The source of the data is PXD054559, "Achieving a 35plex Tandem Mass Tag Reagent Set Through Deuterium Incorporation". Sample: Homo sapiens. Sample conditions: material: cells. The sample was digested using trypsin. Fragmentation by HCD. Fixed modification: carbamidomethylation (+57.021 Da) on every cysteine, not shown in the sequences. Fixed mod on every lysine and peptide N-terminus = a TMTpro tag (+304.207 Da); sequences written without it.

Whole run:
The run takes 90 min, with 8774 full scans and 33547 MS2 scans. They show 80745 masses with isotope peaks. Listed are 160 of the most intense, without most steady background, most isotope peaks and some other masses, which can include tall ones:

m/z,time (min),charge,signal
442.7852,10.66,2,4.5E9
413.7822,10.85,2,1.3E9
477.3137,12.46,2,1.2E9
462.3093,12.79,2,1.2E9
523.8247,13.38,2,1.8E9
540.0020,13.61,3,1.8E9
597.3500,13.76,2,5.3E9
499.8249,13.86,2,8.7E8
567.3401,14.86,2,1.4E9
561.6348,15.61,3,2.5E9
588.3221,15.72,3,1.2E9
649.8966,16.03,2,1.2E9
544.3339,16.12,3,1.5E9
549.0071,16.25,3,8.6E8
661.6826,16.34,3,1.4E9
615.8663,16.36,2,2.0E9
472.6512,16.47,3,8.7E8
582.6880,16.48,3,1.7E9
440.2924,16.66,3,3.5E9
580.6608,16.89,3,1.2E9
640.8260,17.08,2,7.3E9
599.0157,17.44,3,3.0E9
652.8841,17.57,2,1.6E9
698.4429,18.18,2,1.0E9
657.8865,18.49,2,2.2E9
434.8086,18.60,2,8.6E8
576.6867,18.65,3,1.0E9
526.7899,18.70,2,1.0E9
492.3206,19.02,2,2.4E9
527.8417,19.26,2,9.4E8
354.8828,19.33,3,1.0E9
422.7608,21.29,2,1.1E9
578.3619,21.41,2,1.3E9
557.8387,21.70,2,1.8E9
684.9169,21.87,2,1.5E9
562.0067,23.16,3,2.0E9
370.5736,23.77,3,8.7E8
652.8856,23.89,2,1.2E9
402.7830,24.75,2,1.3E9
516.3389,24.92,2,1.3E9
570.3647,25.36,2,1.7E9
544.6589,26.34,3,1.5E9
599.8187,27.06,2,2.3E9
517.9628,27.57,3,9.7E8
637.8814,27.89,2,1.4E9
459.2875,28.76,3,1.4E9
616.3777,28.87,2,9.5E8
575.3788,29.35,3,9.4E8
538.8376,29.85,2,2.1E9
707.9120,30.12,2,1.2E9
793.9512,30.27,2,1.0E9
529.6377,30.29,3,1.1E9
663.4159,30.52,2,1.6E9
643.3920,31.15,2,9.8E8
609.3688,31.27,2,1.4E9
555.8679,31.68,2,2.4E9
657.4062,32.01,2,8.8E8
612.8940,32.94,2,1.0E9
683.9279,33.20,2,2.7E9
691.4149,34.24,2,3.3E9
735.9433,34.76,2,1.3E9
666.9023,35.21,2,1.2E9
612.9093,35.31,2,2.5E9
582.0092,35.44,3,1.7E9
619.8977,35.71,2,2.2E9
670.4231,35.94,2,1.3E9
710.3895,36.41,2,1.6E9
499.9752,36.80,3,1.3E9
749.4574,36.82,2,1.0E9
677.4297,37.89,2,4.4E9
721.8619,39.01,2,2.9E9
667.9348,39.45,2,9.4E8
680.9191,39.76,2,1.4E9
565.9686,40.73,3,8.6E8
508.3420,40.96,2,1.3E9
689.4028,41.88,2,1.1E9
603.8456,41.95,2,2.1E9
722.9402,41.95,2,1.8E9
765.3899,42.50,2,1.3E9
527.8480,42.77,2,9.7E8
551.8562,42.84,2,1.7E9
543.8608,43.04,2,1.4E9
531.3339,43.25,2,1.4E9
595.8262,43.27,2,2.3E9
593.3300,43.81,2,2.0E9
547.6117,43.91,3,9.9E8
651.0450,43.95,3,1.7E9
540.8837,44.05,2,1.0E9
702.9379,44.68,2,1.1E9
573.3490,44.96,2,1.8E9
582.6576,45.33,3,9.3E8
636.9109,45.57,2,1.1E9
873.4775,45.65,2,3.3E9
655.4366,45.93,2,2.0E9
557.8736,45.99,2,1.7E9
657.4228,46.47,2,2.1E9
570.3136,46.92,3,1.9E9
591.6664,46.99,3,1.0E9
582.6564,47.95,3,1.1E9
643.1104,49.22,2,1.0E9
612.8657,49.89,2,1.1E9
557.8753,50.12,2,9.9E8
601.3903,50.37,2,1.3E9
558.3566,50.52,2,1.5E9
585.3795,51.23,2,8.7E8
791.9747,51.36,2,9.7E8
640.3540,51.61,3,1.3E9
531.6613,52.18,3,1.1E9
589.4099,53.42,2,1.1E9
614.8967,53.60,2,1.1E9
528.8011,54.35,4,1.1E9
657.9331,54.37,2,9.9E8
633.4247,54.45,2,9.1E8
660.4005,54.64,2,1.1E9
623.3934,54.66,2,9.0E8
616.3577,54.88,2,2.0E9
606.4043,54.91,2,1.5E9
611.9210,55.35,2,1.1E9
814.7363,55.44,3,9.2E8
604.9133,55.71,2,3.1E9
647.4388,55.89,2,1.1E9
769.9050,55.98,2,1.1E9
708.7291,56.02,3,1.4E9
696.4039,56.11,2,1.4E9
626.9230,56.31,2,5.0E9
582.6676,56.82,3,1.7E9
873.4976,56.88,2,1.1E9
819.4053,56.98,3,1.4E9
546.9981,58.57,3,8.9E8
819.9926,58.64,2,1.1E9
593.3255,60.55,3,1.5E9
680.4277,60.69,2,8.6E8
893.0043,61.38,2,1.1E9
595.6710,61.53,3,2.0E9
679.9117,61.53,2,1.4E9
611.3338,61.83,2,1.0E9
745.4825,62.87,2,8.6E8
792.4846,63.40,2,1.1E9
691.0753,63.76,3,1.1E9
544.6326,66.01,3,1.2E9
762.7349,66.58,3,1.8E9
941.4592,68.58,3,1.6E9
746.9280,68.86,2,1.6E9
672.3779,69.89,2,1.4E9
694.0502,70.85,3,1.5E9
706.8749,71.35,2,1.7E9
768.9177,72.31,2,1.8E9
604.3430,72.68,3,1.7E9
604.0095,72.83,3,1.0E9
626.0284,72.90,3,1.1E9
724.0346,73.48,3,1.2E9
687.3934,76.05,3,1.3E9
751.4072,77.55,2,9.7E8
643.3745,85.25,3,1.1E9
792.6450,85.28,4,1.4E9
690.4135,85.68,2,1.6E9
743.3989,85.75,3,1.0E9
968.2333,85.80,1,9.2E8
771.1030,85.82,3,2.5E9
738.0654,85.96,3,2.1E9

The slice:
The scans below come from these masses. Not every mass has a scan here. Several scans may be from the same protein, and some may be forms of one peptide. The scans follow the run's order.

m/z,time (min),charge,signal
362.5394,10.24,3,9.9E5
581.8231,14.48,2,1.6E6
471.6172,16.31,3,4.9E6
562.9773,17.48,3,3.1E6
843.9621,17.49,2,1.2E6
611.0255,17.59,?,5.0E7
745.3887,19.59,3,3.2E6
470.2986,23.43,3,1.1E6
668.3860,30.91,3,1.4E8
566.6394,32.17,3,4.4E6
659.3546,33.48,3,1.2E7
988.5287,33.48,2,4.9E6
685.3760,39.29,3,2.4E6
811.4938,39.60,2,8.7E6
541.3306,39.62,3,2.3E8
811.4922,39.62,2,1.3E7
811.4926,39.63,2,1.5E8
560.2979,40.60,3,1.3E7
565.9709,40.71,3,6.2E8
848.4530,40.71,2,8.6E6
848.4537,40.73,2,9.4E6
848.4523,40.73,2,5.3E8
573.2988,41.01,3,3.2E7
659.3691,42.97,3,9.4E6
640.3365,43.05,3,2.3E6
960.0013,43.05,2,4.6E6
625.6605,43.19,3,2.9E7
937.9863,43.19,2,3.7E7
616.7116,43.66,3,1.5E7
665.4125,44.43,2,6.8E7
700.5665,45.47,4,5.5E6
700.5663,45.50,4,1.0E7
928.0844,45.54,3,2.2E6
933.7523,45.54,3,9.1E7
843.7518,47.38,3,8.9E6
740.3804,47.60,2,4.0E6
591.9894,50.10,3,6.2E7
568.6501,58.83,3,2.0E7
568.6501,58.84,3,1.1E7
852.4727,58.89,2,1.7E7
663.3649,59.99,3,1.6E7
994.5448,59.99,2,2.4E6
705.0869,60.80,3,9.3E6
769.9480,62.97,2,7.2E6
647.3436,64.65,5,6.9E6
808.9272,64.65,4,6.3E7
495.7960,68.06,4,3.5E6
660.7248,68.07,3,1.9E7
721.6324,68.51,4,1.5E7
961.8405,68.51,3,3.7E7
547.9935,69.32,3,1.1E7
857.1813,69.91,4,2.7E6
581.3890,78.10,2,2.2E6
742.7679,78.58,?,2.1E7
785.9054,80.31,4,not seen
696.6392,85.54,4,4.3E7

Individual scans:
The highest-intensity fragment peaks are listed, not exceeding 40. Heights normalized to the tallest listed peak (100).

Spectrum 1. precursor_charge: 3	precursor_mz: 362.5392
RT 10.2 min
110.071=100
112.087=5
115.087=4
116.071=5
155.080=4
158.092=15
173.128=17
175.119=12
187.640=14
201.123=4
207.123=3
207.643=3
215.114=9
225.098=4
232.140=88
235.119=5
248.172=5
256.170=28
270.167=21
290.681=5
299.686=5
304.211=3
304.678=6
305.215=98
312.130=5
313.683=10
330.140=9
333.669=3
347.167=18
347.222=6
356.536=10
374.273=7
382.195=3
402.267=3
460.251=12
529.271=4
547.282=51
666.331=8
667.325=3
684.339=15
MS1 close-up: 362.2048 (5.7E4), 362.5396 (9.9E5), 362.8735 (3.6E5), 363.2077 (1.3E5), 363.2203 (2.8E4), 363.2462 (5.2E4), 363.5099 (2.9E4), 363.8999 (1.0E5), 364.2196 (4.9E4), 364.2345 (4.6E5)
Fragment annotation: 110.071 [imm(H)] | 112.087 [imm(R-NH3)] | 158.092 [y1-NH3] | 173.128 [internal SI-CO] | 175.119 [y1] | 201.123 [internal SI] | 215.114 [y2-NH3] | 225.098 [internal HS] | 232.140 [y2] | 270.167 [b2 2+] | 304.678 [b3-H2O 2+] | 305.215 [cleaved tag] | 313.683 [b3 2+] | 330.140 [y3-NH3] | 333.669 [y6-H2O 2+] | 347.167 [y3] | 356.536 [prec-H2O 3+] | 374.273 [a1] | 402.267 [b1] | 460.251 [y4] | 529.271 [y5-H2O] | 547.282 [y5] | 666.331 [y6-H2O] | 684.339 [y6]
Plausible peptides:
  PHSIDGR (high)
Protein: Heterogeneous nuclear ribonucleoproteins A2/B1 (HNRNPA2B1, P22626)

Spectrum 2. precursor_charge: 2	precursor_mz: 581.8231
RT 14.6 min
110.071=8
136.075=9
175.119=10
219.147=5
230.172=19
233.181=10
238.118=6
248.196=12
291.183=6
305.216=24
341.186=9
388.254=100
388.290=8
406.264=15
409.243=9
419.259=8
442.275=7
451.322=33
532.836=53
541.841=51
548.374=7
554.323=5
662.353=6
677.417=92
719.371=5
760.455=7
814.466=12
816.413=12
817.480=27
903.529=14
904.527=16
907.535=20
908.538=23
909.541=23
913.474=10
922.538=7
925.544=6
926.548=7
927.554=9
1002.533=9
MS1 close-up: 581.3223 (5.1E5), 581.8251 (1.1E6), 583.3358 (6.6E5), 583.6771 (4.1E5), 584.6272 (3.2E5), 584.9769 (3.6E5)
Fragment annotation: none made
Plausible peptides: none found

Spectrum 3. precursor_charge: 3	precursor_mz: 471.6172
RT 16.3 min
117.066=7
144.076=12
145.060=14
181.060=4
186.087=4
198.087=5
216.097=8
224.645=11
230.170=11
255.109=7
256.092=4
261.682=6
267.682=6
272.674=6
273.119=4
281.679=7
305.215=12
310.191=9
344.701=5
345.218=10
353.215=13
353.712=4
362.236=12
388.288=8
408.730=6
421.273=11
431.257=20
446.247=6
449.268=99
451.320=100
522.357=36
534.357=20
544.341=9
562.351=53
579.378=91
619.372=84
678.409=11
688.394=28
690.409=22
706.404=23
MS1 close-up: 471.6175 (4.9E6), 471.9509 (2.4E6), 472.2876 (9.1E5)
Fragment annotation: 117.066 [internal GS-CO] | 145.060 [internal GS] | 186.087 [internal QG] | 198.087 [internal SQ-H2O] | 216.097 [internal SQ] | 255.109 [internal GSQ-H2O] | 261.682 [y2 2+] | 273.119 [internal GSQ] | 281.679 [y3-NH3 2+] | 305.215 [cleaved tag] | 362.236 [b1] | 421.273 [a2] | 431.257 [b2-H2O] | 449.268 [b2] | 451.320 [y1] | 522.357 [y2] | 534.357 [a3] | 544.341 [b3-H2O] | 562.351 [b3] | 579.378 [y3] | 619.372 [b4] | 678.409 [a5] | 688.394 [b5-H2O] | 690.409 [y4-NH3] | 706.404 [b5]
Plausible peptides:
  GSLGSQGAK (high)
Protein: Treacle protein (TCOF1, Q13428)

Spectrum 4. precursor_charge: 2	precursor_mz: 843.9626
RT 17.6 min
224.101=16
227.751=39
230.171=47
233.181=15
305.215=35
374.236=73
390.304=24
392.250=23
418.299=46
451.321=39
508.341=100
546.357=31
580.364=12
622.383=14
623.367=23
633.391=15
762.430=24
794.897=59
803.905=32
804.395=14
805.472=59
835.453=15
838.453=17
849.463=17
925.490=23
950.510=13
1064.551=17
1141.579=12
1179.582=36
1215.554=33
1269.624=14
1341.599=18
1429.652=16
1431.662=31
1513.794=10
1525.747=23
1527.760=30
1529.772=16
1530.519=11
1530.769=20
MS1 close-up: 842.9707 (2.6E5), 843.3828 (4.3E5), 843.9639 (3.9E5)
Fragment annotation: 305.215 [cleaved tag] | 390.304 [a1] | 418.299 [b1] | 451.321 [y1] | 508.341 [y2] | 546.357 [b2] | 623.367 [y3] | 633.391 [b3] | 762.430 [b4] | 835.453 [prec-NH3 2+] | 838.453 [y5] | 849.463 [b5] | 925.490 [y6] | 950.510 [b6] | 1064.551 [b7] | 1179.582 [b8] | 1269.624 [y9]
Plausible peptides:
  LQSESTNN[Deamidated]GK (high)
Protein: Exosome RNA helicase MTR4 (MTREX, P42285)

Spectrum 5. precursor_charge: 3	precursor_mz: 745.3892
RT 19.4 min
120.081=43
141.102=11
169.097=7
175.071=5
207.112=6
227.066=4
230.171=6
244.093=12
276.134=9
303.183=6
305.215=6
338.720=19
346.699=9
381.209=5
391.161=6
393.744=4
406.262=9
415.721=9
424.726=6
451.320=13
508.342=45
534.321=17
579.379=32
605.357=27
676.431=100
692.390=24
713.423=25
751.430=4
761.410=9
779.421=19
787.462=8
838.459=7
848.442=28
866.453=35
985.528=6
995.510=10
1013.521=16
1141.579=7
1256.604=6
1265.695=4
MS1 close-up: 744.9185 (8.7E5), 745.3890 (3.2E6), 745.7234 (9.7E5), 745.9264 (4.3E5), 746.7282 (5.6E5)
Fragment annotation: 120.081 [imm(F)] | 141.102 [internal PA-CO] | 169.097 [internal PA] | 175.071 [internal SS] | 244.093 [internal QD] | 276.134 [internal FQ] | 305.215 [cleaved tag] | 338.720 [y4 2+] | 391.161 [internal FQD] | 406.262 [b1] | 451.320 [y1] | 508.342 [y2] | 534.321 [b2] | 579.379 [y3] | 605.357 [b3] | 676.431 [y4] | 692.390 [b4] | 751.430 [a5] | 761.410 [b5-H2O] | 779.421 [b5] | 787.462 [y5-NH3] | 838.459 [a6] | 848.442 [b6-H2O] | 866.453 [b6] | 985.528 [a7] | 995.510 [b7-H2O] | 1013.521 [b7] | 1141.579 [b8] | 1256.604 [b9]
Plausible peptides:
  TQASSSFQDSSQPAGK (high)
Protein: 28S rRNA (cytosine(4447)-C(5))-methyltransferase (NOP2, P46087)

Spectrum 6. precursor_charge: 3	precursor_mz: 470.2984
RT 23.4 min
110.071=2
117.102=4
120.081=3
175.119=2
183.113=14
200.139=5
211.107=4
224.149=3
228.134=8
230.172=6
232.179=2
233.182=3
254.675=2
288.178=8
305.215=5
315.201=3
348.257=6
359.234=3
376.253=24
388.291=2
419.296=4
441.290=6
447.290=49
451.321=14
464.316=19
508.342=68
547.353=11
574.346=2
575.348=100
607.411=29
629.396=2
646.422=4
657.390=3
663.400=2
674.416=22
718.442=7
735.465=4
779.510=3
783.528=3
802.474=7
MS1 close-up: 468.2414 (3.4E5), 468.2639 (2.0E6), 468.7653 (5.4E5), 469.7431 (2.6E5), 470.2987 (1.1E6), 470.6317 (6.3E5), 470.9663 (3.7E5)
Fragment annotation: 200.139 [internal QV-CO] | 228.134 [internal QV] | 254.675 [y2 2+] | 305.215 [cleaved tag] | 348.257 [a1] | 376.253 [b1] | 419.296 [a2] | 447.290 [b2] | 451.321 [y1] | 508.342 [y2] | 547.353 [a3] | 575.348 [b3] | 607.411 [y3] | 646.422 [a4] | 657.390 [b4-NH3] | 674.416 [b4] | 718.442 [y4-NH3] | 735.465 [y4] | 802.474 [b5]
Plausible peptides:
  AAQVQVGK (high)
Protein: Treacle protein (TCOF1, Q13428)

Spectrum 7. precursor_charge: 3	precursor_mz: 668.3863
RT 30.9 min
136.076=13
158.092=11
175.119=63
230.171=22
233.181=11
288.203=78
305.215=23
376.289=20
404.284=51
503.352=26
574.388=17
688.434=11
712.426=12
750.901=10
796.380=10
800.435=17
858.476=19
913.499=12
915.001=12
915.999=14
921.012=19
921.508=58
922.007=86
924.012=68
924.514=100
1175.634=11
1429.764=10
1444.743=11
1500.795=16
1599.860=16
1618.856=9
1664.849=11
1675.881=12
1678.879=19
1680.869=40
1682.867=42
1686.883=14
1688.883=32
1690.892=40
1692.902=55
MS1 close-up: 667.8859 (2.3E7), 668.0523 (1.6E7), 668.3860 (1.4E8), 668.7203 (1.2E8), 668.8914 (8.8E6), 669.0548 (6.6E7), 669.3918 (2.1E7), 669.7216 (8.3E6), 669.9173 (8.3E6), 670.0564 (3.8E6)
Fragment annotation: 136.076 [imm(Y)] | 158.092 [y1-NH3] | 175.119 [y1] | 288.203 [y2] | 305.215 [cleaved tag] | 376.289 [a1] | 404.284 [b1] | 503.352 [b2] | 574.388 [b3] | 688.434 [b4] | 712.426 [b8 2+] | 750.901 [y10 2+] | 796.380 [y6] | 800.435 [y11 2+] | 858.476 [b10 2+] | 915.001 [b11 2+] | 1429.764 [y9] | 1500.795 [y10] | 1599.860 [y11]
Plausible peptides:
  VVANSKESYELR (high)
Protein: Large ribosomal subunit protein eL22 (RPL22, P35268)

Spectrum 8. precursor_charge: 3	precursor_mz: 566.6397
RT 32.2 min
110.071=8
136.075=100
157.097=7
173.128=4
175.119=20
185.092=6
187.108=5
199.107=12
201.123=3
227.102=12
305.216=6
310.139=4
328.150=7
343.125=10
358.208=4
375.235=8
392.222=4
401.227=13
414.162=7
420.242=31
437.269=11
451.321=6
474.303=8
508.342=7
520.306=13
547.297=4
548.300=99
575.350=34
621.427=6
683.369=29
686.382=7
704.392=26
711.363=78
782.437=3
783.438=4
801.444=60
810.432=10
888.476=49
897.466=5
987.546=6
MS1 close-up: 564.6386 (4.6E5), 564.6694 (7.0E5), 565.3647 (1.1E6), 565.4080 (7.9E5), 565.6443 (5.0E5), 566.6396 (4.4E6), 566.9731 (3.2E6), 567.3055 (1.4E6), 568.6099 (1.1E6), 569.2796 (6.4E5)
Fragment annotation: none made
Plausible peptides: no peptide assigned

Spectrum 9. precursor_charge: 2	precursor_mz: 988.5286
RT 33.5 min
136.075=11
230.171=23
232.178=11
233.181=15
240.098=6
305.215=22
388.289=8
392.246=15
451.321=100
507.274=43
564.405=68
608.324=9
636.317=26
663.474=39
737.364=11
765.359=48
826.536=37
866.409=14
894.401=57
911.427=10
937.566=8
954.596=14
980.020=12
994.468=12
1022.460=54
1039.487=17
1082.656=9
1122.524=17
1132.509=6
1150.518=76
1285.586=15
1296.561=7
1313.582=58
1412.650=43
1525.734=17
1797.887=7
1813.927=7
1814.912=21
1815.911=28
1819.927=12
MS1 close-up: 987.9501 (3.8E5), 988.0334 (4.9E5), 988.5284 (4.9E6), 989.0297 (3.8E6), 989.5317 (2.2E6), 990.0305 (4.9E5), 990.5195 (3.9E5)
Fragment annotation: 136.075 [imm(Y)] | 305.215 [cleaved tag] | 392.246 [b1] | 451.321 [y1] | 507.274 [b2] | 564.405 [y2] | 608.324 [a3] | 636.317 [b3] | 663.474 [y3] | 737.364 [a4] | 765.359 [b4] | 826.536 [y4] | 866.409 [a5] | 894.401 [b5] | 937.566 [y5-NH3] | 954.596 [y5] | 980.020 [prec-NH3 2+] | 994.468 [a6] | 1022.460 [b6] | 1082.656 [y6] | 1122.524 [a7] | 1132.509 [b7-H2O] | 1150.518 [b7] | 1285.586 [a8] | 1296.561 [b8-NH3] | 1313.582 [b8] | 1412.650 [b9] | 1525.734 [b10]
Plausible peptides:
  SDEEEQQYVIK (high)
Protein: E3 SUMO-protein ligase ZNF451 (ZNF451, Q9Y4E5)

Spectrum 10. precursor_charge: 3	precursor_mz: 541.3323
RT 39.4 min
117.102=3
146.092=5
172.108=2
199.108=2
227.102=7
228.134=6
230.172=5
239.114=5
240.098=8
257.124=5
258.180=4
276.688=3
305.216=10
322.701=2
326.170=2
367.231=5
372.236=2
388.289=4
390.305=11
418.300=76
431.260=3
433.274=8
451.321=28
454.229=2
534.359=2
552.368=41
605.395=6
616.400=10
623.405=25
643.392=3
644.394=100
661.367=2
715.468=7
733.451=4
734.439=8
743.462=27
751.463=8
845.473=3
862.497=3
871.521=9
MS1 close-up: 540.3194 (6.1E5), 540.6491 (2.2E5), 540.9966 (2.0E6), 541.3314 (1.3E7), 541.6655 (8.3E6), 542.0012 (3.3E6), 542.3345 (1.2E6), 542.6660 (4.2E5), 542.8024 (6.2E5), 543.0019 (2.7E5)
Fragment annotation: 199.108 [internal PE-CO] | 227.102 [internal PE] | 228.134 [internal VQ] | 257.124 [internal QQ] | 276.688 [y2 2+] | 305.216 [cleaved tag] | 326.170 [internal PEV] | 367.231 [y4-H2O 2+] | 390.305 [a1] | 418.300 [b1] | 431.260 [y5-H2O 2+] | 451.321 [y1] | 454.229 [internal PEVQ] | 534.359 [y2-H2O] | 552.368 [y2] | 605.395 [y3-H2O] | 616.400 [a3] | 623.405 [y3] | 644.394 [b3] | 715.468 [a4] | 733.451 [y4-H2O] | 734.439 [y4-NH3] | 743.462 [b4] | 751.463 [y4] | 862.497 [y5-NH3] | 871.521 [b5]
Plausible peptides:
  LPEVQQATK (high)
Protein: Treacle protein (TCOF1, Q13428)

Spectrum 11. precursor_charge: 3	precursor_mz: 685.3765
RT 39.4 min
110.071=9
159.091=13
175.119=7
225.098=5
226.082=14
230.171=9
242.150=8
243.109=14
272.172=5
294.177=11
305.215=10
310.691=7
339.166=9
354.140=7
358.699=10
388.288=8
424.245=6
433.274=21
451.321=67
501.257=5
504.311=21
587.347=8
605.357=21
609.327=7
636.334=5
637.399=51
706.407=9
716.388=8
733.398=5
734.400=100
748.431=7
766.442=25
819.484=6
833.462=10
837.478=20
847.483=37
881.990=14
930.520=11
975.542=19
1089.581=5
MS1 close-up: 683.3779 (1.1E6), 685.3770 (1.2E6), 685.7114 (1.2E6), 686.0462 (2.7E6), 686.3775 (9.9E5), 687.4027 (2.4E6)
Fragment annotation: 159.091 [imm(W)] | 242.150 [internal LQ] | 243.109 [internal QN] | 305.215 [cleaved tag] | 310.691 [y2-NH3 2+] | 433.274 [b1] | 451.321 [y1] | 504.311 [b2] | 587.347 [b3-H2O] | 605.357 [b3] | 637.399 [y2] | 706.407 [a4] | 716.388 [b4-H2O] | 734.400 [b4] | 748.431 [y3-H2O] | 766.442 [y3] | 819.484 [a5] | 837.478 [y4] | 847.483 [b5] | 975.542 [b6] | 1089.581 [b7]
Plausible peptides:
  QATELQNQAEWK (high)
Protein: WD repeat-containing protein 91 (WDR91, A4D1P6)

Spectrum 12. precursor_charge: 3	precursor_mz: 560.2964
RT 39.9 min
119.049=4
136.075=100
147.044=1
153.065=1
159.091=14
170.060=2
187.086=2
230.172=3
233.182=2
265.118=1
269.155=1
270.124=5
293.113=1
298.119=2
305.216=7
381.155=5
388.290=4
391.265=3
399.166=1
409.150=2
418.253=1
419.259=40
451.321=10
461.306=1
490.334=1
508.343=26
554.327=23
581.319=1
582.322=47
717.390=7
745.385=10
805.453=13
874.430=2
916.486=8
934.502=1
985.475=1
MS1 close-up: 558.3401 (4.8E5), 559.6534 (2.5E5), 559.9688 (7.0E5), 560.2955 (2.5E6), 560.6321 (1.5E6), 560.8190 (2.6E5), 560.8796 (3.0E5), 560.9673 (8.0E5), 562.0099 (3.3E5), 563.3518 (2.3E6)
Fragment annotation: 136.075 [imm(Y)] | 159.091 [imm(W)] | 265.118 [internal YE-CO] | 270.124 [internal Q[Ammonia-loss]W-CO] | 293.113 [internal YE] | 298.119 [internal Q[Ammonia-loss]W] | 305.216 [cleaved tag] | 391.265 [a1] | 419.259 [b1] | 451.321 [y1] | 490.334 [y2-H2O] | 508.343 [y2] | 554.327 [a2] | 582.322 [b2] | 717.390 [a3] | 745.385 [b3] | 805.453 [y4] | 874.430 [b4] | 916.486 [y5-H2O] | 934.502 [y5]
Plausible peptides:
  NYYEQ[Ammonia-loss]WGK (medium)
Protein: Heterogeneous nuclear ribonucleoproteins A2/B1 (HNRNPA2B1, P22626), if the peptide is right

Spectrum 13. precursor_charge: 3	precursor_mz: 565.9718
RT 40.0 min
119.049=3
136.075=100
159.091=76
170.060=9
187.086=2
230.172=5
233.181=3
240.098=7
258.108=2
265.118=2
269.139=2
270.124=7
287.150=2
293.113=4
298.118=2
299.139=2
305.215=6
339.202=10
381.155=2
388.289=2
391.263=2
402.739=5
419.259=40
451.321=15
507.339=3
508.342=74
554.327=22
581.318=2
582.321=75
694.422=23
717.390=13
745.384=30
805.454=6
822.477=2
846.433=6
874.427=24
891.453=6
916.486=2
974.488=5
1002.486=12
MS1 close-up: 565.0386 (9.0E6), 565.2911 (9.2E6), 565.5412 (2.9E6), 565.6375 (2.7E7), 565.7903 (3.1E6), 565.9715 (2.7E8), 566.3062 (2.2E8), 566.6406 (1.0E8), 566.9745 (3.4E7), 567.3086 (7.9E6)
Fragment annotation: 136.075 [imm(Y)] | 159.091 [imm(W)] | 240.098 [internal EQ-H2O] | 258.108 [internal EQ] | 265.118 [internal YE-CO] | 293.113 [internal YE] | 305.215 [cleaved tag] | 339.202 [y3-NH3 2+] | 391.263 [a1] | 419.259 [b1] | 451.321 [y1] | 508.342 [y2] | 554.327 [a2] | 582.321 [b2] | 694.422 [y3] | 717.390 [a3] | 745.384 [b3] | 805.454 [y4-NH3] | 822.477 [y4] | 846.433 [a4] | 874.427 [b4] | 974.488 [a5] | 1002.486 [b5]
Plausible peptides:
  NYYEQWGK (high)
Protein: Heterogeneous nuclear ribonucleoproteins A2/B1 (HNRNPA2B1, P22626)

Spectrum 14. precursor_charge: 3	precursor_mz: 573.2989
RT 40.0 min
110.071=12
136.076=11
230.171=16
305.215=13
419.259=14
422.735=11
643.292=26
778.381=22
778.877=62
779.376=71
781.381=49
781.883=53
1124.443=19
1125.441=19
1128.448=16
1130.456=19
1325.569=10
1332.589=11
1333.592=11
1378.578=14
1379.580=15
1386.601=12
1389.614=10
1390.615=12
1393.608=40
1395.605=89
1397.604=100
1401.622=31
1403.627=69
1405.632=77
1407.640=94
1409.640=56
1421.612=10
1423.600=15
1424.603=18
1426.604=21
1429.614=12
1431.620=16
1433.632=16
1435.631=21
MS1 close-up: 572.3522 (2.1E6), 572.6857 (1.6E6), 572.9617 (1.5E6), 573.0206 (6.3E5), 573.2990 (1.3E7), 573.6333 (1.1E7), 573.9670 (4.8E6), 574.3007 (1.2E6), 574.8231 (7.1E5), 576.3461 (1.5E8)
Fragment annotation: none made
Plausible peptides: no reliable match

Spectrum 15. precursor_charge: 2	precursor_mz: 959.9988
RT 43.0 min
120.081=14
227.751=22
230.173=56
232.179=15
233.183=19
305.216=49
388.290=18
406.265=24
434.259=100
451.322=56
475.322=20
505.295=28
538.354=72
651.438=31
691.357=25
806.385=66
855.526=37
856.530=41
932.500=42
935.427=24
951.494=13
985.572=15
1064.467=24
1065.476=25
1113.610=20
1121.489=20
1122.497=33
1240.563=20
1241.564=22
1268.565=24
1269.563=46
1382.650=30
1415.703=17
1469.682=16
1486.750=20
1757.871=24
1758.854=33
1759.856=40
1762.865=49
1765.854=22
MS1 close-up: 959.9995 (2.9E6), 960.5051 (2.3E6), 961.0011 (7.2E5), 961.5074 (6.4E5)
Fragment annotation: 120.081 [imm(F)] | 305.216 [cleaved tag] | 406.265 [a1] | 434.259 [b1] | 451.322 [y1] | 505.295 [b2] | 538.354 [y2] | 651.438 [y3] | 691.357 [b4] | 806.385 [b5] | 855.526 [y5] | 856.530 [y5 13C] | 935.427 [b6] | 951.494 [prec-NH3 2+] | 1064.467 [b7] | 1065.476 [b7 13C] | 1113.610 [y7] | 1121.489 [b8] | 1240.563 [a9] | 1241.564 [a9 13C] | 1268.565 [b9]
Plausible peptides:
  EAGEDEEGFLSK (high)
Protein: DnaJ homolog subfamily A member 3, mitochondrial (DNAJA3, Q96EY1)

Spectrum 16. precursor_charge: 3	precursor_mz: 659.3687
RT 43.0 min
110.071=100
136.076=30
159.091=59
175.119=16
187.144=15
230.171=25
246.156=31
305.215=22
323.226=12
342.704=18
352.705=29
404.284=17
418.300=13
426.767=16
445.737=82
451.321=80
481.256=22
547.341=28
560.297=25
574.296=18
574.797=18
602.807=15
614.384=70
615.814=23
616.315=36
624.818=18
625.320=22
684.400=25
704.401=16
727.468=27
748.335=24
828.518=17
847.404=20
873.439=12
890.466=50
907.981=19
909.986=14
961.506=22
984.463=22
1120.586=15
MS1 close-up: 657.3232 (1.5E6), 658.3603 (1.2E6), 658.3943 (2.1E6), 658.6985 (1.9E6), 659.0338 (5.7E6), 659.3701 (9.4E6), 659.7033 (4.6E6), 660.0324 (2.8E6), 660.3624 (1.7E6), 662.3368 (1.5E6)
Fragment annotation: 136.076 [imm(Y)] | 159.091 [imm(W)] | 305.215 [cleaved tag] | 352.705 [b3 2+] | 445.737 [b5 2+] | 451.321 [y1] | 481.256 [b6 2+] | 574.296 [b7 2+] | 574.797 [b7 2+ 13C] | 614.384 [y2] | 615.814 [b8-H2O 2+] | 616.315 [b8-H2O 2+ 13C] | 624.818 [b8 2+] | 625.320 [b8 2+ 13C] | 704.401 [b3] | 727.468 [y3] | 828.518 [y4] | 873.439 [b5-NH3] | 890.466 [b5] | 961.506 [b6]
Plausible peptides:
  RQDADAWTLYK as its M+1 isotope (high)
Protein: Nonsense-mediated mRNA decay factor SMG5 (SMG5, Q9UPR3)

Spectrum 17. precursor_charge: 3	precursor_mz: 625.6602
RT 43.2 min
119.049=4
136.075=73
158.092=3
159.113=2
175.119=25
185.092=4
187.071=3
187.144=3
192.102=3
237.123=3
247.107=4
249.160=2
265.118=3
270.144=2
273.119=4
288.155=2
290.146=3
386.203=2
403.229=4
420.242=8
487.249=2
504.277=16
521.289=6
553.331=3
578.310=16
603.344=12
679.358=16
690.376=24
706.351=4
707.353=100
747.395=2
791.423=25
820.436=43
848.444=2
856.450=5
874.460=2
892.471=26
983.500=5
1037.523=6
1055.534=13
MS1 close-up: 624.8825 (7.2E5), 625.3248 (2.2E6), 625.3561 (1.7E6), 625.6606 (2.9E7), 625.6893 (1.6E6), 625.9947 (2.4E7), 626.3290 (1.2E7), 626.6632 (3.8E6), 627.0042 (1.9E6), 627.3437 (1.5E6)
Fragment annotation: 136.075 [imm(Y)] | 158.092 [y1-NH3] | 175.119 [y1] | 187.071 [internal GE] | 237.123 [internal YT-CO] | 247.107 [internal YT-H2O] | 265.118 [internal YT] | 270.144 [internal TSV-H2O] | 273.119 [y2-NH3] | 288.155 [internal TSV] | 290.146 [y2] | 386.203 [y3-NH3] | 403.229 [y3] | 420.242 [b1] | 487.249 [y4-NH3] | 504.277 [y4] | 521.289 [b2] | 578.310 [b3] | 603.344 [y5] | 679.358 [a4] | 690.376 [y6] | 707.353 [b4] | 791.423 [y7] | 820.436 [b5] | 874.460 [y8-H2O] | 892.471 [y8] | 983.500 [b6] | 1037.523 [y9-H2O] | 1055.534 [y9]
Plausible peptides:
  DTGEIYTTSVTLDR (high)
Protein: Desmoglein-2 (DSG2, Q14126)

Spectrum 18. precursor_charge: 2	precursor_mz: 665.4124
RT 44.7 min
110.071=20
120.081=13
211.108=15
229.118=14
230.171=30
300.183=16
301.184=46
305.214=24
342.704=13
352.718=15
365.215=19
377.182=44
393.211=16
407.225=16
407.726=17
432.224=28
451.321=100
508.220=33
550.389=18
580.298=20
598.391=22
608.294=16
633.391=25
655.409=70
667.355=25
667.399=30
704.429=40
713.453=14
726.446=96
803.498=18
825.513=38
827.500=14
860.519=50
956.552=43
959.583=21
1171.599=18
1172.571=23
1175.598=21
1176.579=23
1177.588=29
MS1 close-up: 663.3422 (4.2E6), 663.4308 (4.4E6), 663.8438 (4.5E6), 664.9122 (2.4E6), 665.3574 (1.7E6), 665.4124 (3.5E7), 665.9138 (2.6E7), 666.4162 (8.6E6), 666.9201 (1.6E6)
Fragment annotation: none made
Plausible peptides: no confident match

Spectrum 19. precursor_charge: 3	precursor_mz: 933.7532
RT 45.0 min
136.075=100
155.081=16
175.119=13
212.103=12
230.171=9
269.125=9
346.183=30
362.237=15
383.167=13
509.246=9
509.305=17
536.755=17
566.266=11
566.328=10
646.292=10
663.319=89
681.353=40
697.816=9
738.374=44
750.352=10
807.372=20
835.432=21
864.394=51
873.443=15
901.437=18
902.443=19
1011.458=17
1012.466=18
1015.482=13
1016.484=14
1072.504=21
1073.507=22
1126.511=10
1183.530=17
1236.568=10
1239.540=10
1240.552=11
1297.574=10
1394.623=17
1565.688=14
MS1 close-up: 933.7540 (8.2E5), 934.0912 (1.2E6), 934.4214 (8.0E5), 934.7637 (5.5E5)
Fragment annotation: 136.075 [imm(Y)] | 155.081 [internal GP] | 175.119 [y1] | 212.103 [internal GGP] | 269.125 [internal GGGP] | 346.183 [y4] | 362.237 [b1] | 383.167 [internal PGGGN] | 509.246 [y5] | 509.305 [b2] | 566.266 [y6] | 566.328 [b3] | 646.292 [y7-NH3] | 663.319 [y7] | 681.353 [b4] | 738.374 [b5] | 750.352 [y8] | 807.372 [y9] | 864.394 [y10] | 873.443 [a6] | 901.437 [b6] | 902.443 [b6 13C] | 1011.458 [y11] | 1012.466 [y11 13C] | 1015.482 [b7] | 1016.484 [b7 13C] | 1072.504 [b8] | 1073.507 [b8 13C] | 1239.540 [y14] | 1240.552 [y14 13C]
Plausible peptides:
  GFGDGYNGYGGGPGGGNFGGSPGYGGGR (high)
Protein: Heterogeneous nuclear ribonucleoproteins A2/B1 (HNRNPA2B1, P22626)

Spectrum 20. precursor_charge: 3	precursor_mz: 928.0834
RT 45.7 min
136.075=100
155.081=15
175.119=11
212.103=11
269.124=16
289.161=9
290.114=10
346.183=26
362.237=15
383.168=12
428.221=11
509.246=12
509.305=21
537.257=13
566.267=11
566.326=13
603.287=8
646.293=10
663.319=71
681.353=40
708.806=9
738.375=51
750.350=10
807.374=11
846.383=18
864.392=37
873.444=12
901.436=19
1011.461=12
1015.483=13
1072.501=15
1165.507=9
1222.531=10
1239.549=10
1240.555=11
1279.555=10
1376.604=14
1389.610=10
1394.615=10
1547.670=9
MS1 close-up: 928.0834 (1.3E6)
Compared with scan 19, this peptide measures about 17.01 Da lighter. Recurring here: scan 19's y4, y5, y6, y7, y8, y9, y10 and y11. Moved by the same mass: scan 19's y14 to 1222.531.
Fragment annotation: 136.075 [imm(Y)] | 155.081 [internal GP] | 175.119 [y1] | 212.103 [internal GGP] | 269.124 [internal GGGP] | 289.161 [y3] | 346.183 [y4] | 362.237 [b1] | 509.246 [y5] | 509.305 [b2] | 566.267 [y6] | 566.326 [b3] | 646.293 [y7-NH3] | 663.319 [y7] | 681.353 [b4] | 708.806 [y17-NH3 2+] | 738.375 [b5] | 750.350 [y8] | 807.374 [y9] | 846.383 [y10-H2O] | 864.392 [y10] | 873.444 [a6] | 901.436 [b6] | 1011.461 [y11] | 1015.483 [b7] | 1072.501 [b8] | 1165.507 [y13] | 1222.531 [y14] | 1279.555 [y15] | 1376.604 [y16] | 1389.610 [b12-NH3] | 1547.670 [y19]
Plausible peptides:
  GFGDGYNGYGGGPGGGN[Ammonia-loss]FGGSPGYGGGR (medium)
Protein: Heterogeneous nuclear ribonucleoproteins A2/B1 (HNRNPA2B1, P22626), if the peptide is right

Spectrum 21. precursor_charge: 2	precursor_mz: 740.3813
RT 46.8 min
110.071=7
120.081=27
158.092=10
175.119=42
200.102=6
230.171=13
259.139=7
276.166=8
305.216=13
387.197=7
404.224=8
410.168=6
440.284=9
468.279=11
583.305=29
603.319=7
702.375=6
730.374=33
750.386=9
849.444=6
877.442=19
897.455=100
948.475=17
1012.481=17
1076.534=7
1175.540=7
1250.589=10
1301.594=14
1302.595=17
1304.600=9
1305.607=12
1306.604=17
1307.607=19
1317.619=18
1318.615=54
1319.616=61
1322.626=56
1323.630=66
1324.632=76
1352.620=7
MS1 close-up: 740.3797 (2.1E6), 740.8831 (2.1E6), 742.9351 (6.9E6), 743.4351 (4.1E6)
Fragment annotation: 120.081 [imm(F)] | 158.092 [y1-NH3] | 175.119 [y1] | 200.102 [internal AQ] | 259.139 [y2-NH3] | 276.166 [y2] | 305.216 [cleaved tag] | 387.197 [y3-NH3] | 404.224 [y3] | 410.168 [internal DFF] | 440.284 [a1] | 468.279 [b1] | 583.305 [b2] | 603.319 [y5] | 702.375 [a3] | 730.374 [b3] | 750.386 [y6] | 849.444 [a4] | 877.442 [b4] | 897.455 [y7] | 948.475 [b5] | 1012.481 [y8] | 1076.534 [b6]
Plausible peptides:
  YDFFAQQTR (high)
Protein: Mesoderm induction early response protein 1 (MIER1, Q8N108)

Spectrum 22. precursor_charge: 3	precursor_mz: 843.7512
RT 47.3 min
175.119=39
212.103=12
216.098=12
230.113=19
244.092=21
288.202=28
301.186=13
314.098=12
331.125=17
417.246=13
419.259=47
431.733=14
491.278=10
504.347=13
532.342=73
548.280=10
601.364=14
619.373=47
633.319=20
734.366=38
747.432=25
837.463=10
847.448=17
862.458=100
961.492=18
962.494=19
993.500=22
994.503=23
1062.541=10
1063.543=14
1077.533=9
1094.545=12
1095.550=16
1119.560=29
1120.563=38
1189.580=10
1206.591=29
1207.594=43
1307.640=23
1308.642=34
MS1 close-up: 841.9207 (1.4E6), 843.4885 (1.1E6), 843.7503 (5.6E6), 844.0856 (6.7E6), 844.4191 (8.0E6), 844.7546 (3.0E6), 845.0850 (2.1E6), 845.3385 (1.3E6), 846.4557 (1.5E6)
Fragment annotation: 175.119 [y1] | 212.103 [internal TQ-H2O] | 216.098 [internal SQ] | 230.113 [internal TQ] | 244.092 [internal QD] | 288.202 [y2] | 331.125 [internal SQD] | 417.246 [y3] | 419.259 [b1] | 504.347 [a2] | 532.342 [b2] | 601.364 [b3-H2O] | 619.373 [b3] | 633.319 [y5] | 734.366 [y6] | 747.432 [b4] | 847.448 [y7] | 862.458 [b5] | 961.492 [y8] | 962.494 [y8 13C] | 993.500 [b6] | 994.503 [b6 13C] | 1062.541 [y9] | 1094.545 [b7] | 1095.550 [b7 13C] | 1119.560 [y10] | 1120.563 [y10 13C] | 1206.591 [y11] | 1307.640 [y12] | 1308.642 [y12 13C]
Plausible peptides:
  NISQDMTQTSGTNLTSEELR (high)
Protein: Ataxin-3 (ATXN3, P54252)

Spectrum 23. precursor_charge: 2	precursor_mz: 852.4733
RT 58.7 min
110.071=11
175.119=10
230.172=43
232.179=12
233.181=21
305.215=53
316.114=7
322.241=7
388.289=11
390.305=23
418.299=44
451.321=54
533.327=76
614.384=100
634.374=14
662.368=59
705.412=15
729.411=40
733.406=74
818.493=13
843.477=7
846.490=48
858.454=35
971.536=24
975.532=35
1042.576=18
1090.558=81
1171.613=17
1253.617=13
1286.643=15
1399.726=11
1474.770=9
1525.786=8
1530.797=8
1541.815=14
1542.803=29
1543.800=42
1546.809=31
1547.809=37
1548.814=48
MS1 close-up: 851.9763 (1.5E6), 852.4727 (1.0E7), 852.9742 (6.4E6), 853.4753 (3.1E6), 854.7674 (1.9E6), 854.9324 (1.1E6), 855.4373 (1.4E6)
Fragment annotation: 305.215 [cleaved tag] | 316.114 [internal DEA] | 390.305 [a1] | 418.299 [b1] | 451.321 [y1] | 533.327 [b2] | 614.384 [y2] | 634.374 [a3] | 662.368 [b3] | 705.412 [a4] | 729.411 [y3] | 733.406 [b4] | 818.493 [a5] | 846.490 [b5] | 858.454 [y4] | 971.536 [y5] | 975.532 [b6] | 1042.576 [y6] | 1090.558 [b7] | 1171.613 [y7] | 1253.617 [b8] | 1286.643 [y8]
Plausible peptides:
  LDEALEDYK (high)
Protein: Tetratricopeptide repeat protein 1 (TTC1, Q99614)

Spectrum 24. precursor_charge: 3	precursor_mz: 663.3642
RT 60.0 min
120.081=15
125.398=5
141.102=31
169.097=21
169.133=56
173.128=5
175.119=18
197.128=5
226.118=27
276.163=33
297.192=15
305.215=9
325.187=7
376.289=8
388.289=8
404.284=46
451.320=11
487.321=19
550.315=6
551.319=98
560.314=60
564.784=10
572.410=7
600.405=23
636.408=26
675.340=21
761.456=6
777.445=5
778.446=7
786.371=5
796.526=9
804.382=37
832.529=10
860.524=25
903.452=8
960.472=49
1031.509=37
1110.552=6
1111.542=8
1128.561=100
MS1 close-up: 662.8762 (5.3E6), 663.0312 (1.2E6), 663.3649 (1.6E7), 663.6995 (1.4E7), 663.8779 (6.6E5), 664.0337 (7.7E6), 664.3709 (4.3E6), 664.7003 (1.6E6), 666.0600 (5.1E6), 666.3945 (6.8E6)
Fragment annotation: 141.102 [internal PA-CO] | 169.097 [internal PA] | 169.133 [internal PV-CO] | 175.119 [y1] | 197.128 [internal PV] | 226.118 [internal PAG] | 305.215 [cleaved tag] | 325.187 [internal VPAG] | 376.289 [a1] | 404.284 [b1] | 487.321 [b2-CH4SO] | 551.319 [b2] | 560.314 [y5] | 564.784 [y11 2+] | 600.405 [b3-CH4SO] | 636.408 [a3] | 675.340 [y6] | 761.456 [b4] | 786.371 [y7-H2O] | 796.526 [b5-CH4SO] | 804.382 [y7] | 832.529 [a5] | 860.524 [b5] | 903.452 [y8] | 960.472 [y9] | 1031.509 [y10] | 1110.552 [y11-H2O] | 1111.542 [y11-NH3] | 1128.561 [y11]
Plausible peptides:
  VM[Oxidation]IPVPAGVEDGQTVR (high)
Protein: DnaJ homolog subfamily A member 3, mitochondrial (DNAJA3, Q96EY1)

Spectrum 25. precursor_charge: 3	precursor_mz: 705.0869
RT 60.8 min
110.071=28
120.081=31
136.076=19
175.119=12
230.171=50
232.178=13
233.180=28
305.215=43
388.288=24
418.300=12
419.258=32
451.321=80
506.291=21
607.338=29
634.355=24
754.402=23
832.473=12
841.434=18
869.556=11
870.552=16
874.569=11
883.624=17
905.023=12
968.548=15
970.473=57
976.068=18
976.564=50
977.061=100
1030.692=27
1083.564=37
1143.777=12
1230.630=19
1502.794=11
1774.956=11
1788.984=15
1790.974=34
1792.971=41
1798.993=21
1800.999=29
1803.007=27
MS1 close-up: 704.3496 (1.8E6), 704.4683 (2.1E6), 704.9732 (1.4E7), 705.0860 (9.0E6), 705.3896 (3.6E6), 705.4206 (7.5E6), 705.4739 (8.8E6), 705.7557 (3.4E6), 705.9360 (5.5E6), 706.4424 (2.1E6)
Fragment annotation: 120.081 [imm(F)] | 305.215 [cleaved tag] | 419.258 [b1] | 451.321 [y1] | 506.291 [b2] | 607.338 [b3] | 754.402 [b4] | 841.434 [b5] | 883.624 [y2] | 970.473 [b6] | 1030.692 [y3] | 1083.564 [b7] | 1143.777 [y4] | 1230.630 [b8]
Plausible peptides:
  NSTFSEIFKK (high)
Protein: Transketolase (TKT, P29401)

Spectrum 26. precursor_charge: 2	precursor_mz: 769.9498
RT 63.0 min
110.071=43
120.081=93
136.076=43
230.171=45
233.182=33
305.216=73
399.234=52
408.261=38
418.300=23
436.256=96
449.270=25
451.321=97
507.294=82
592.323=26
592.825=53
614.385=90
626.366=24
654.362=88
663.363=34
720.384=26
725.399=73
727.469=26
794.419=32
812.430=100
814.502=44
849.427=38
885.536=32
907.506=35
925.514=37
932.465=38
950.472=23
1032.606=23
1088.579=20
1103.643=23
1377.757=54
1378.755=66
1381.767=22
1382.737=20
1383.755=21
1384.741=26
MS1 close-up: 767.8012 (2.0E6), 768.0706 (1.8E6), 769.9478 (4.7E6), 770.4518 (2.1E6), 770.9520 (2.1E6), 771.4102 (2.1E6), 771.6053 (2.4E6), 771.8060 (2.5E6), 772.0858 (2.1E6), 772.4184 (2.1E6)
Fragment annotation: 120.081 [imm(F)] | 136.076 [imm(Y)] | 305.216 [cleaved tag] | 408.261 [a1] | 436.256 [b1] | 451.321 [y1] | 507.294 [b2] | 614.385 [y2] | 626.366 [a3] | 654.362 [b3] | 725.399 [b4] | 727.469 [y3] | 794.419 [b5-H2O] | 812.430 [b5] | 814.502 [y4] | 885.536 [y5] | 907.506 [b6-H2O] | 925.514 [b6] | 1032.606 [y6] | 1088.579 [b7] | 1103.643 [y7]
Plausible peptides:
  MAFASIYK (high)
Protein: Transketolase (TKT, P29401)

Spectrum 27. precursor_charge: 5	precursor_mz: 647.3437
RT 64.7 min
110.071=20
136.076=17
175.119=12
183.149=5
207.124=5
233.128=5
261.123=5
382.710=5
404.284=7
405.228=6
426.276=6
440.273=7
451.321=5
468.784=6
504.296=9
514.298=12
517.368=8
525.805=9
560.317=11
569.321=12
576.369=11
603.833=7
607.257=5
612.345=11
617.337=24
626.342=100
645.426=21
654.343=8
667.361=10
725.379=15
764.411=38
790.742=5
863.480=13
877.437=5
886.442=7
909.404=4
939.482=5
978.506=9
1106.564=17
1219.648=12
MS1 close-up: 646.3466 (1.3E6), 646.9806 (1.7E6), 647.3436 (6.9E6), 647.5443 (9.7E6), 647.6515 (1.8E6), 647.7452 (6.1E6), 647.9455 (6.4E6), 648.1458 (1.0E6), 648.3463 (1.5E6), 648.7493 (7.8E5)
Fragment annotation: 110.071 [imm(H)] | 136.076 [imm(Y)] | 175.119 [y1] | 233.128 [internal PY-CO] | 261.123 [internal PY] | 382.710 [y6 2+] | 404.284 [b1] | 405.228 [y3] | 440.273 [b5 2+] | 468.784 [b6 2+] | 504.296 [y4] | 517.368 [b2] | 525.805 [b8 2+] | 560.317 [b9-H2O 2+] | 569.321 [b9 2+] | 617.337 [b10-H2O 2+] | 626.342 [b10 2+] | 645.426 [b3] | 667.361 [y5] | 764.411 [y6] | 790.742 [b20 3+] | 863.480 [y7] | 877.437 [y15-H2O 2+] | 886.442 [y15 2+] | 978.506 [y8] | 1106.564 [y9] | 1219.648 [y10]
Plausible peptides:
  VIQPHGGGSNPLEGTQHLQDVPYVMVR (high)
Protein: Desmoglein-2 (DSG2, Q14126)

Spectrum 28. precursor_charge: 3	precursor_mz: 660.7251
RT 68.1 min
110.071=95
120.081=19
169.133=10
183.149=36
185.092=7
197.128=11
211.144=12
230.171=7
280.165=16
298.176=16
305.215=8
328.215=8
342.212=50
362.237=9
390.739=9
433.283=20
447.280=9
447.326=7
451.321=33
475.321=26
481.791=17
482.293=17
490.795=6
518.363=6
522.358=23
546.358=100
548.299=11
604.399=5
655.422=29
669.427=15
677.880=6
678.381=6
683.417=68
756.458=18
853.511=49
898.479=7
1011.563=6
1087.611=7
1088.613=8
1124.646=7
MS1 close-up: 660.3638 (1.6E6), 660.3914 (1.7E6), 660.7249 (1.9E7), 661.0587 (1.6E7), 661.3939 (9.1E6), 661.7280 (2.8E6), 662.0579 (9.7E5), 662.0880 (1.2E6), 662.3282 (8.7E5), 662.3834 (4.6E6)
Fragment annotation: 110.071 [imm(H)] | 120.081 [imm(F)] | 183.149 [internal PI-CO] | 185.092 [internal PS] | 211.144 [internal PI] | 280.165 [internal PIS-H2O] | 298.176 [internal PIS] | 305.215 [cleaved tag] | 342.212 [b4 2+] | 362.237 [b1] | 390.739 [b5 2+] | 447.280 [b6 2+] | 447.326 [a2] | 451.321 [y1] | 475.321 [b2] | 481.791 [b7-H2O 2+] | 482.293 [b7-H2O 2+ 13C] | 490.795 [b7 2+] | 518.363 [a3] | 522.358 [y2] | 546.358 [b3] | 655.422 [a4] | 669.427 [y3] | 683.417 [b4] | 756.458 [y4] | 853.511 [y5] | 1087.611 [y7] | 1088.613 [y7 13C]
Plausible peptides:
  GIAHPISFPSFAK (high)
Protein: E3 SUMO-protein ligase ZNF451 (ZNF451, Q9Y4E5)

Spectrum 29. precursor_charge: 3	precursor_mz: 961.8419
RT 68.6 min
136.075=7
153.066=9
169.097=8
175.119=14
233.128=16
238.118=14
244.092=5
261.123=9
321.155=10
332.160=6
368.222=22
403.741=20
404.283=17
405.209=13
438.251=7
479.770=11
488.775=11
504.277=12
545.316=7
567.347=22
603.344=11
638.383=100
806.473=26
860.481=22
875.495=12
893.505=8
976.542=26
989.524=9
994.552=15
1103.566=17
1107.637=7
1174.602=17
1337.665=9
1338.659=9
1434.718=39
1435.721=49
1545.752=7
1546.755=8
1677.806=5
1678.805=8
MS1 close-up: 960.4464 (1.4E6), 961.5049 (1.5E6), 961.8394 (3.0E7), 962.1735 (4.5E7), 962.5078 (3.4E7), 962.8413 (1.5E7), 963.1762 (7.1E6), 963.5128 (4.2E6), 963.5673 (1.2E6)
Fragment annotation: 136.075 [imm(Y)] | 169.097 [internal AP] | 175.119 [y1] | 233.128 [internal PY-CO] | 244.092 [internal DQ] | 261.123 [internal PY] | 332.160 [internal YAP] | 404.283 [b1] | 405.209 [y3] | 504.277 [y4] | 567.347 [b2] | 603.344 [y5] | 638.383 [b3] | 806.473 [b5] | 860.481 [y8] | 875.495 [b6-H2O] | 893.505 [b6] | 976.542 [b7-H2O] | 989.524 [y9] | 994.552 [b7] | 1103.566 [y10] | 1107.637 [b8] | 1174.602 [y11] | 1337.665 [y12] | 1338.659 [y12 13C] | 1434.718 [y13] | 1435.721 [y13 13C] | 1545.752 [y14-NH3] | 1546.755 [y14-NH3 13C] | 1677.806 [y15] | 1678.805 [y15 13C]
Plausible peptides:
  VYAPASTLVDQPYANEGTVVVTER (high)
Protein: Desmoglein-2 (DSG2, Q14126)

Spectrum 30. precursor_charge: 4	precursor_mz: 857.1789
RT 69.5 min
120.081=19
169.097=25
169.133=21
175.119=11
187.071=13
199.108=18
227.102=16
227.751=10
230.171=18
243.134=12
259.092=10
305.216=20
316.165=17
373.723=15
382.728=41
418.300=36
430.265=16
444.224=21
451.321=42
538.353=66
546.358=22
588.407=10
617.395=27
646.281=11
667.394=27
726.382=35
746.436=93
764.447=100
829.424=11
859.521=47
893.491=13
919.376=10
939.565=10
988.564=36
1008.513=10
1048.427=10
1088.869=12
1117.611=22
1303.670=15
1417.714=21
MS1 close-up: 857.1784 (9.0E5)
Fragment annotation: 120.081 [imm(F)] | 169.097 [internal PA] | 187.071 [internal EG] | 199.108 [internal EP-CO] | 227.102 [internal EP] | 243.134 [internal EL] | 259.092 [internal EE] | 305.216 [cleaved tag] | 316.165 [internal PAF] | 373.723 [y4-H2O 2+] | 382.728 [y4 2+] | 418.300 [b1] | 444.224 [internal PAFQ] | 451.321 [y1] | 538.353 [y2] | 546.358 [b2] | 617.395 [b3] | 646.281 [internal PAFQSD] | 667.394 [y3] | 746.436 [b4] | 764.447 [y4] | 859.521 [b5] | 893.491 [y5] | 988.564 [b6] | 1008.513 [y6] | 1117.611 [b7] | 1303.670 [b9] | 1417.714 [b10]
Plausible peptides:
  LQAELEEGENPVPAFQSDGTDEPESK as its M+1 isotope (high)
Protein: Nonsense-mediated mRNA decay factor SMG5 (SMG5, Q9UPR3)

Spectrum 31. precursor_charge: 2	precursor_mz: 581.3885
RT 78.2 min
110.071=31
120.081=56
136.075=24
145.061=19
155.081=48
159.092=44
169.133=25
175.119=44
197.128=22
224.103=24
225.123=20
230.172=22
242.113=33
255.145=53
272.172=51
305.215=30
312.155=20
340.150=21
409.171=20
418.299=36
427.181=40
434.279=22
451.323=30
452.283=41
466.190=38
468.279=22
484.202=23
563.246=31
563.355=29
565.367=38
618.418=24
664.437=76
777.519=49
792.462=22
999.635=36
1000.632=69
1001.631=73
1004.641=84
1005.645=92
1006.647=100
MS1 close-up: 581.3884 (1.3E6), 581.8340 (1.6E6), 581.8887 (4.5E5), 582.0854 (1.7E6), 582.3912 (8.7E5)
Fragment annotation: 120.081 [imm(F)] | 175.119 [y1] | 255.145 [y2-NH3] | 272.172 [y2] | 305.215 [cleaved tag] | 452.283 [b1] | 565.367 [b2] | 664.437 [b3] | 777.519 [b4]
Plausible peptides:
  FIVIIPR (high)
Protein: Nonsense-mediated mRNA decay factor SMG5 (SMG5, Q9UPR3)

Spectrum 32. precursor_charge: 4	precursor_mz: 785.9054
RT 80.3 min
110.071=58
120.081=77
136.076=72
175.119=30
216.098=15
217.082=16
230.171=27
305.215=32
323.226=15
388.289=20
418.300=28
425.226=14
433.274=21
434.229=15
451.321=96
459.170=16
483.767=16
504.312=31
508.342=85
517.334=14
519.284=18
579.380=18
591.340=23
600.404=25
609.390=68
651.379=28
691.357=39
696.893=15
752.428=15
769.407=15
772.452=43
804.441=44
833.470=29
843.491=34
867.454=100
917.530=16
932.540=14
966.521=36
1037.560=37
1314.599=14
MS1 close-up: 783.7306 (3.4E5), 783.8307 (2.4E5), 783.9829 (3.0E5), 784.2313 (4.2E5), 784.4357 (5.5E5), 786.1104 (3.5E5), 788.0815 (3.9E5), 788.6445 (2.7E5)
Fragment annotation: 120.081 [imm(F)] | 136.076 [imm(Y)] | 217.082 [internal TD] | 305.215 [cleaved tag] | 433.274 [b1] | 451.321 [y1] | 504.312 [b2] | 508.342 [y2] | 609.390 [y3] | 651.379 [b3] | 752.428 [b4] | 772.452 [y4] | 843.491 [y5] | 867.454 [b5] | 966.521 [b6] | 1037.560 [b7]
Plausible peptides:
  QAFTDVATGSLGQGLGAACGMAYTGK (fairly high)
Protein: Transketolase (TKT, P29401)

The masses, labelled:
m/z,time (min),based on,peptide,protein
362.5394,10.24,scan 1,PHSIDGR,HNRNPA2B1
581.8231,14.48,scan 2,unlabelled,-
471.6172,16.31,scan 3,GSLGSQGAK,TCOF1
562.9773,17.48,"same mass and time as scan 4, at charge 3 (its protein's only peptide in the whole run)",LQSESTNN[Deamidated]GK,MTREX (rests on one peptide)
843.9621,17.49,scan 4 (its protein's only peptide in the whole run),LQSESTNN[Deamidated]GK,MTREX (rests on one peptide)
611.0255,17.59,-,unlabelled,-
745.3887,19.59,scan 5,TQASSSFQDSSQPAGK,NOP2
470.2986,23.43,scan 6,AAQVQVGK,TCOF1
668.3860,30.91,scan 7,VVANSKESYELR,RPL22
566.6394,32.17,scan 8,unlabelled,-
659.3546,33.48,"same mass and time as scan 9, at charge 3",SDEEEQQYVIK,ZNF451
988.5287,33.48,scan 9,SDEEEQQYVIK,ZNF451
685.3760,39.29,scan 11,QATELQNQAEWK,WDR91
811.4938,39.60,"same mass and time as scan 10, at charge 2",LPEVQQATK,TCOF1
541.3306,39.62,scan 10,LPEVQQATK,TCOF1
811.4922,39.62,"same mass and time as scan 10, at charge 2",LPEVQQATK,TCOF1
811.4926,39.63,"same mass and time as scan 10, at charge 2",LPEVQQATK,TCOF1
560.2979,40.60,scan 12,NYYEQ[Ammonia-loss]WGK (uncertain),"HNRNPA2B1, if the peptide is right"
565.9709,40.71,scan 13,NYYEQWGK,HNRNPA2B1
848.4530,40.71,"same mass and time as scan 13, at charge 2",NYYEQWGK,HNRNPA2B1
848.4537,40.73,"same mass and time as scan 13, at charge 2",NYYEQWGK,HNRNPA2B1
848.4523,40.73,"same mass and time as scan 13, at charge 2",NYYEQWGK,HNRNPA2B1
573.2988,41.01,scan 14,unlabelled,-
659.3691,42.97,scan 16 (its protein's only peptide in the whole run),RQDADAWTLYK as its M+1 isotope,SMG5 (rests on one peptide)
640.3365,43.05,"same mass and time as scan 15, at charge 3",EAGEDEEGFLSK,DNAJA3
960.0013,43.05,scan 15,EAGEDEEGFLSK,DNAJA3
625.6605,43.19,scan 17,DTGEIYTTSVTLDR,DSG2
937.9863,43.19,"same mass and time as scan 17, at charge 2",DTGEIYTTSVTLDR,DSG2
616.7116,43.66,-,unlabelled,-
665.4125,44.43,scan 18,unlabelled,-
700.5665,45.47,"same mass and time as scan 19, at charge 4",GFGDGYNGYGGGPGGGNFGGSPGYGGGR,HNRNPA2B1
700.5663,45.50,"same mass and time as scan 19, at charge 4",GFGDGYNGYGGGPGGGNFGGSPGYGGGR,HNRNPA2B1
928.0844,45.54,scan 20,GFGDGYNGYGGGPGGGN[Ammonia-loss]FGGSPGYGGGR (uncertain),"HNRNPA2B1, if the peptide is right"
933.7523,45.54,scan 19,GFGDGYNGYGGGPGGGNFGGSPGYGGGR,HNRNPA2B1
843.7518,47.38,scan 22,NISQDMTQTSGTNLTSEELR,ATXN3
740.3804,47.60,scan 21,YDFFAQQTR,MIER1
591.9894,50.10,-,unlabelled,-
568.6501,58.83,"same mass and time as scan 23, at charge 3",LDEALEDYK,TTC1
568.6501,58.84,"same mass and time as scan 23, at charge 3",LDEALEDYK,TTC1
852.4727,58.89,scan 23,LDEALEDYK,TTC1
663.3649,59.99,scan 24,VM[Oxidation]IPVPAGVEDGQTVR,DNAJA3
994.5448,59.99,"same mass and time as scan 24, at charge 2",VM[Oxidation]IPVPAGVEDGQTVR,DNAJA3
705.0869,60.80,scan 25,NSTFSEIFKK,TKT
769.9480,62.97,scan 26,MAFASIYK,TKT
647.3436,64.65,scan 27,VIQPHGGGSNPLEGTQHLQDVPYVMVR,DSG2
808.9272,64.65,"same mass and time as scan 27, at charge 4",VIQPHGGGSNPLEGTQHLQDVPYVMVR,DSG2
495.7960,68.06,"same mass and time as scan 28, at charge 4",GIAHPISFPSFAK,ZNF451
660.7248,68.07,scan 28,GIAHPISFPSFAK,ZNF451
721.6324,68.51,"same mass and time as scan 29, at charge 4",VYAPASTLVDQPYANEGTVVVTER,DSG2
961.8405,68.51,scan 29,VYAPASTLVDQPYANEGTVVVTER,DSG2
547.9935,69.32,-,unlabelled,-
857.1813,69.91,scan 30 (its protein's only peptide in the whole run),LQAELEEGENPVPAFQSDGTDEPESK as its M+1 isotope,SMG5 (rests on one peptide)
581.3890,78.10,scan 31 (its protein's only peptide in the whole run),FIVIIPR,SMG5 (rests on one peptide)
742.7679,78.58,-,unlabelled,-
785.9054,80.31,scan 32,QAFTDVATGSLGQGLGAACGMAYTGK,TKT
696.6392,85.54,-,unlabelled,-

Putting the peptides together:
- Scans 1, 13 and 19: 3 peptides of Heterogeneous nuclear ribonucleoproteins A2/B1 (HNRNPA2B1, P22626). These scans cover residues 39-46, 83-89 and 239-266 of its 353 residues. Scans 12 and 20 may belong here too.
- Scans 3, 6 and 10: 3 peptides of Treacle protein (TCOF1, Q13428). These scans cover residues 463-470, 1130-1138 and 1406-1414 of its 1488 residues.
- Scans 9 and 28: 2 peptides of E3 SUMO-protein ligase ZNF451 (ZNF451, Q9Y4E5). These scans cover residues 289-301 and 780-790 of its 1061 residues.
- Scans 15 and 24: 2 peptides of DnaJ homolog subfamily A member 3, mitochondrial (DNAJA3, Q96EY1). These scans cover residues 304-319 and 462-473 of its 480 residues.
- Scans 16, 30 and 31: 3 peptides of Nonsense-mediated mRNA decay factor SMG5 (SMG5, Q9UPR3). These scans cover residues 399-424, 880-886 and 937-947 of its 1016 residues.
- Scans 17, 27 and 29: 3 peptides of Desmoglein-2 (DSG2, Q14126). These scans cover residues 216-229 and 967-1017 of its 1118 residues.
- Scans 25, 26 and 32: 3 peptides of Transketolase (TKT, P29401). These scans cover residues 115-140, 167-174 and 344-353 of its 623 residues.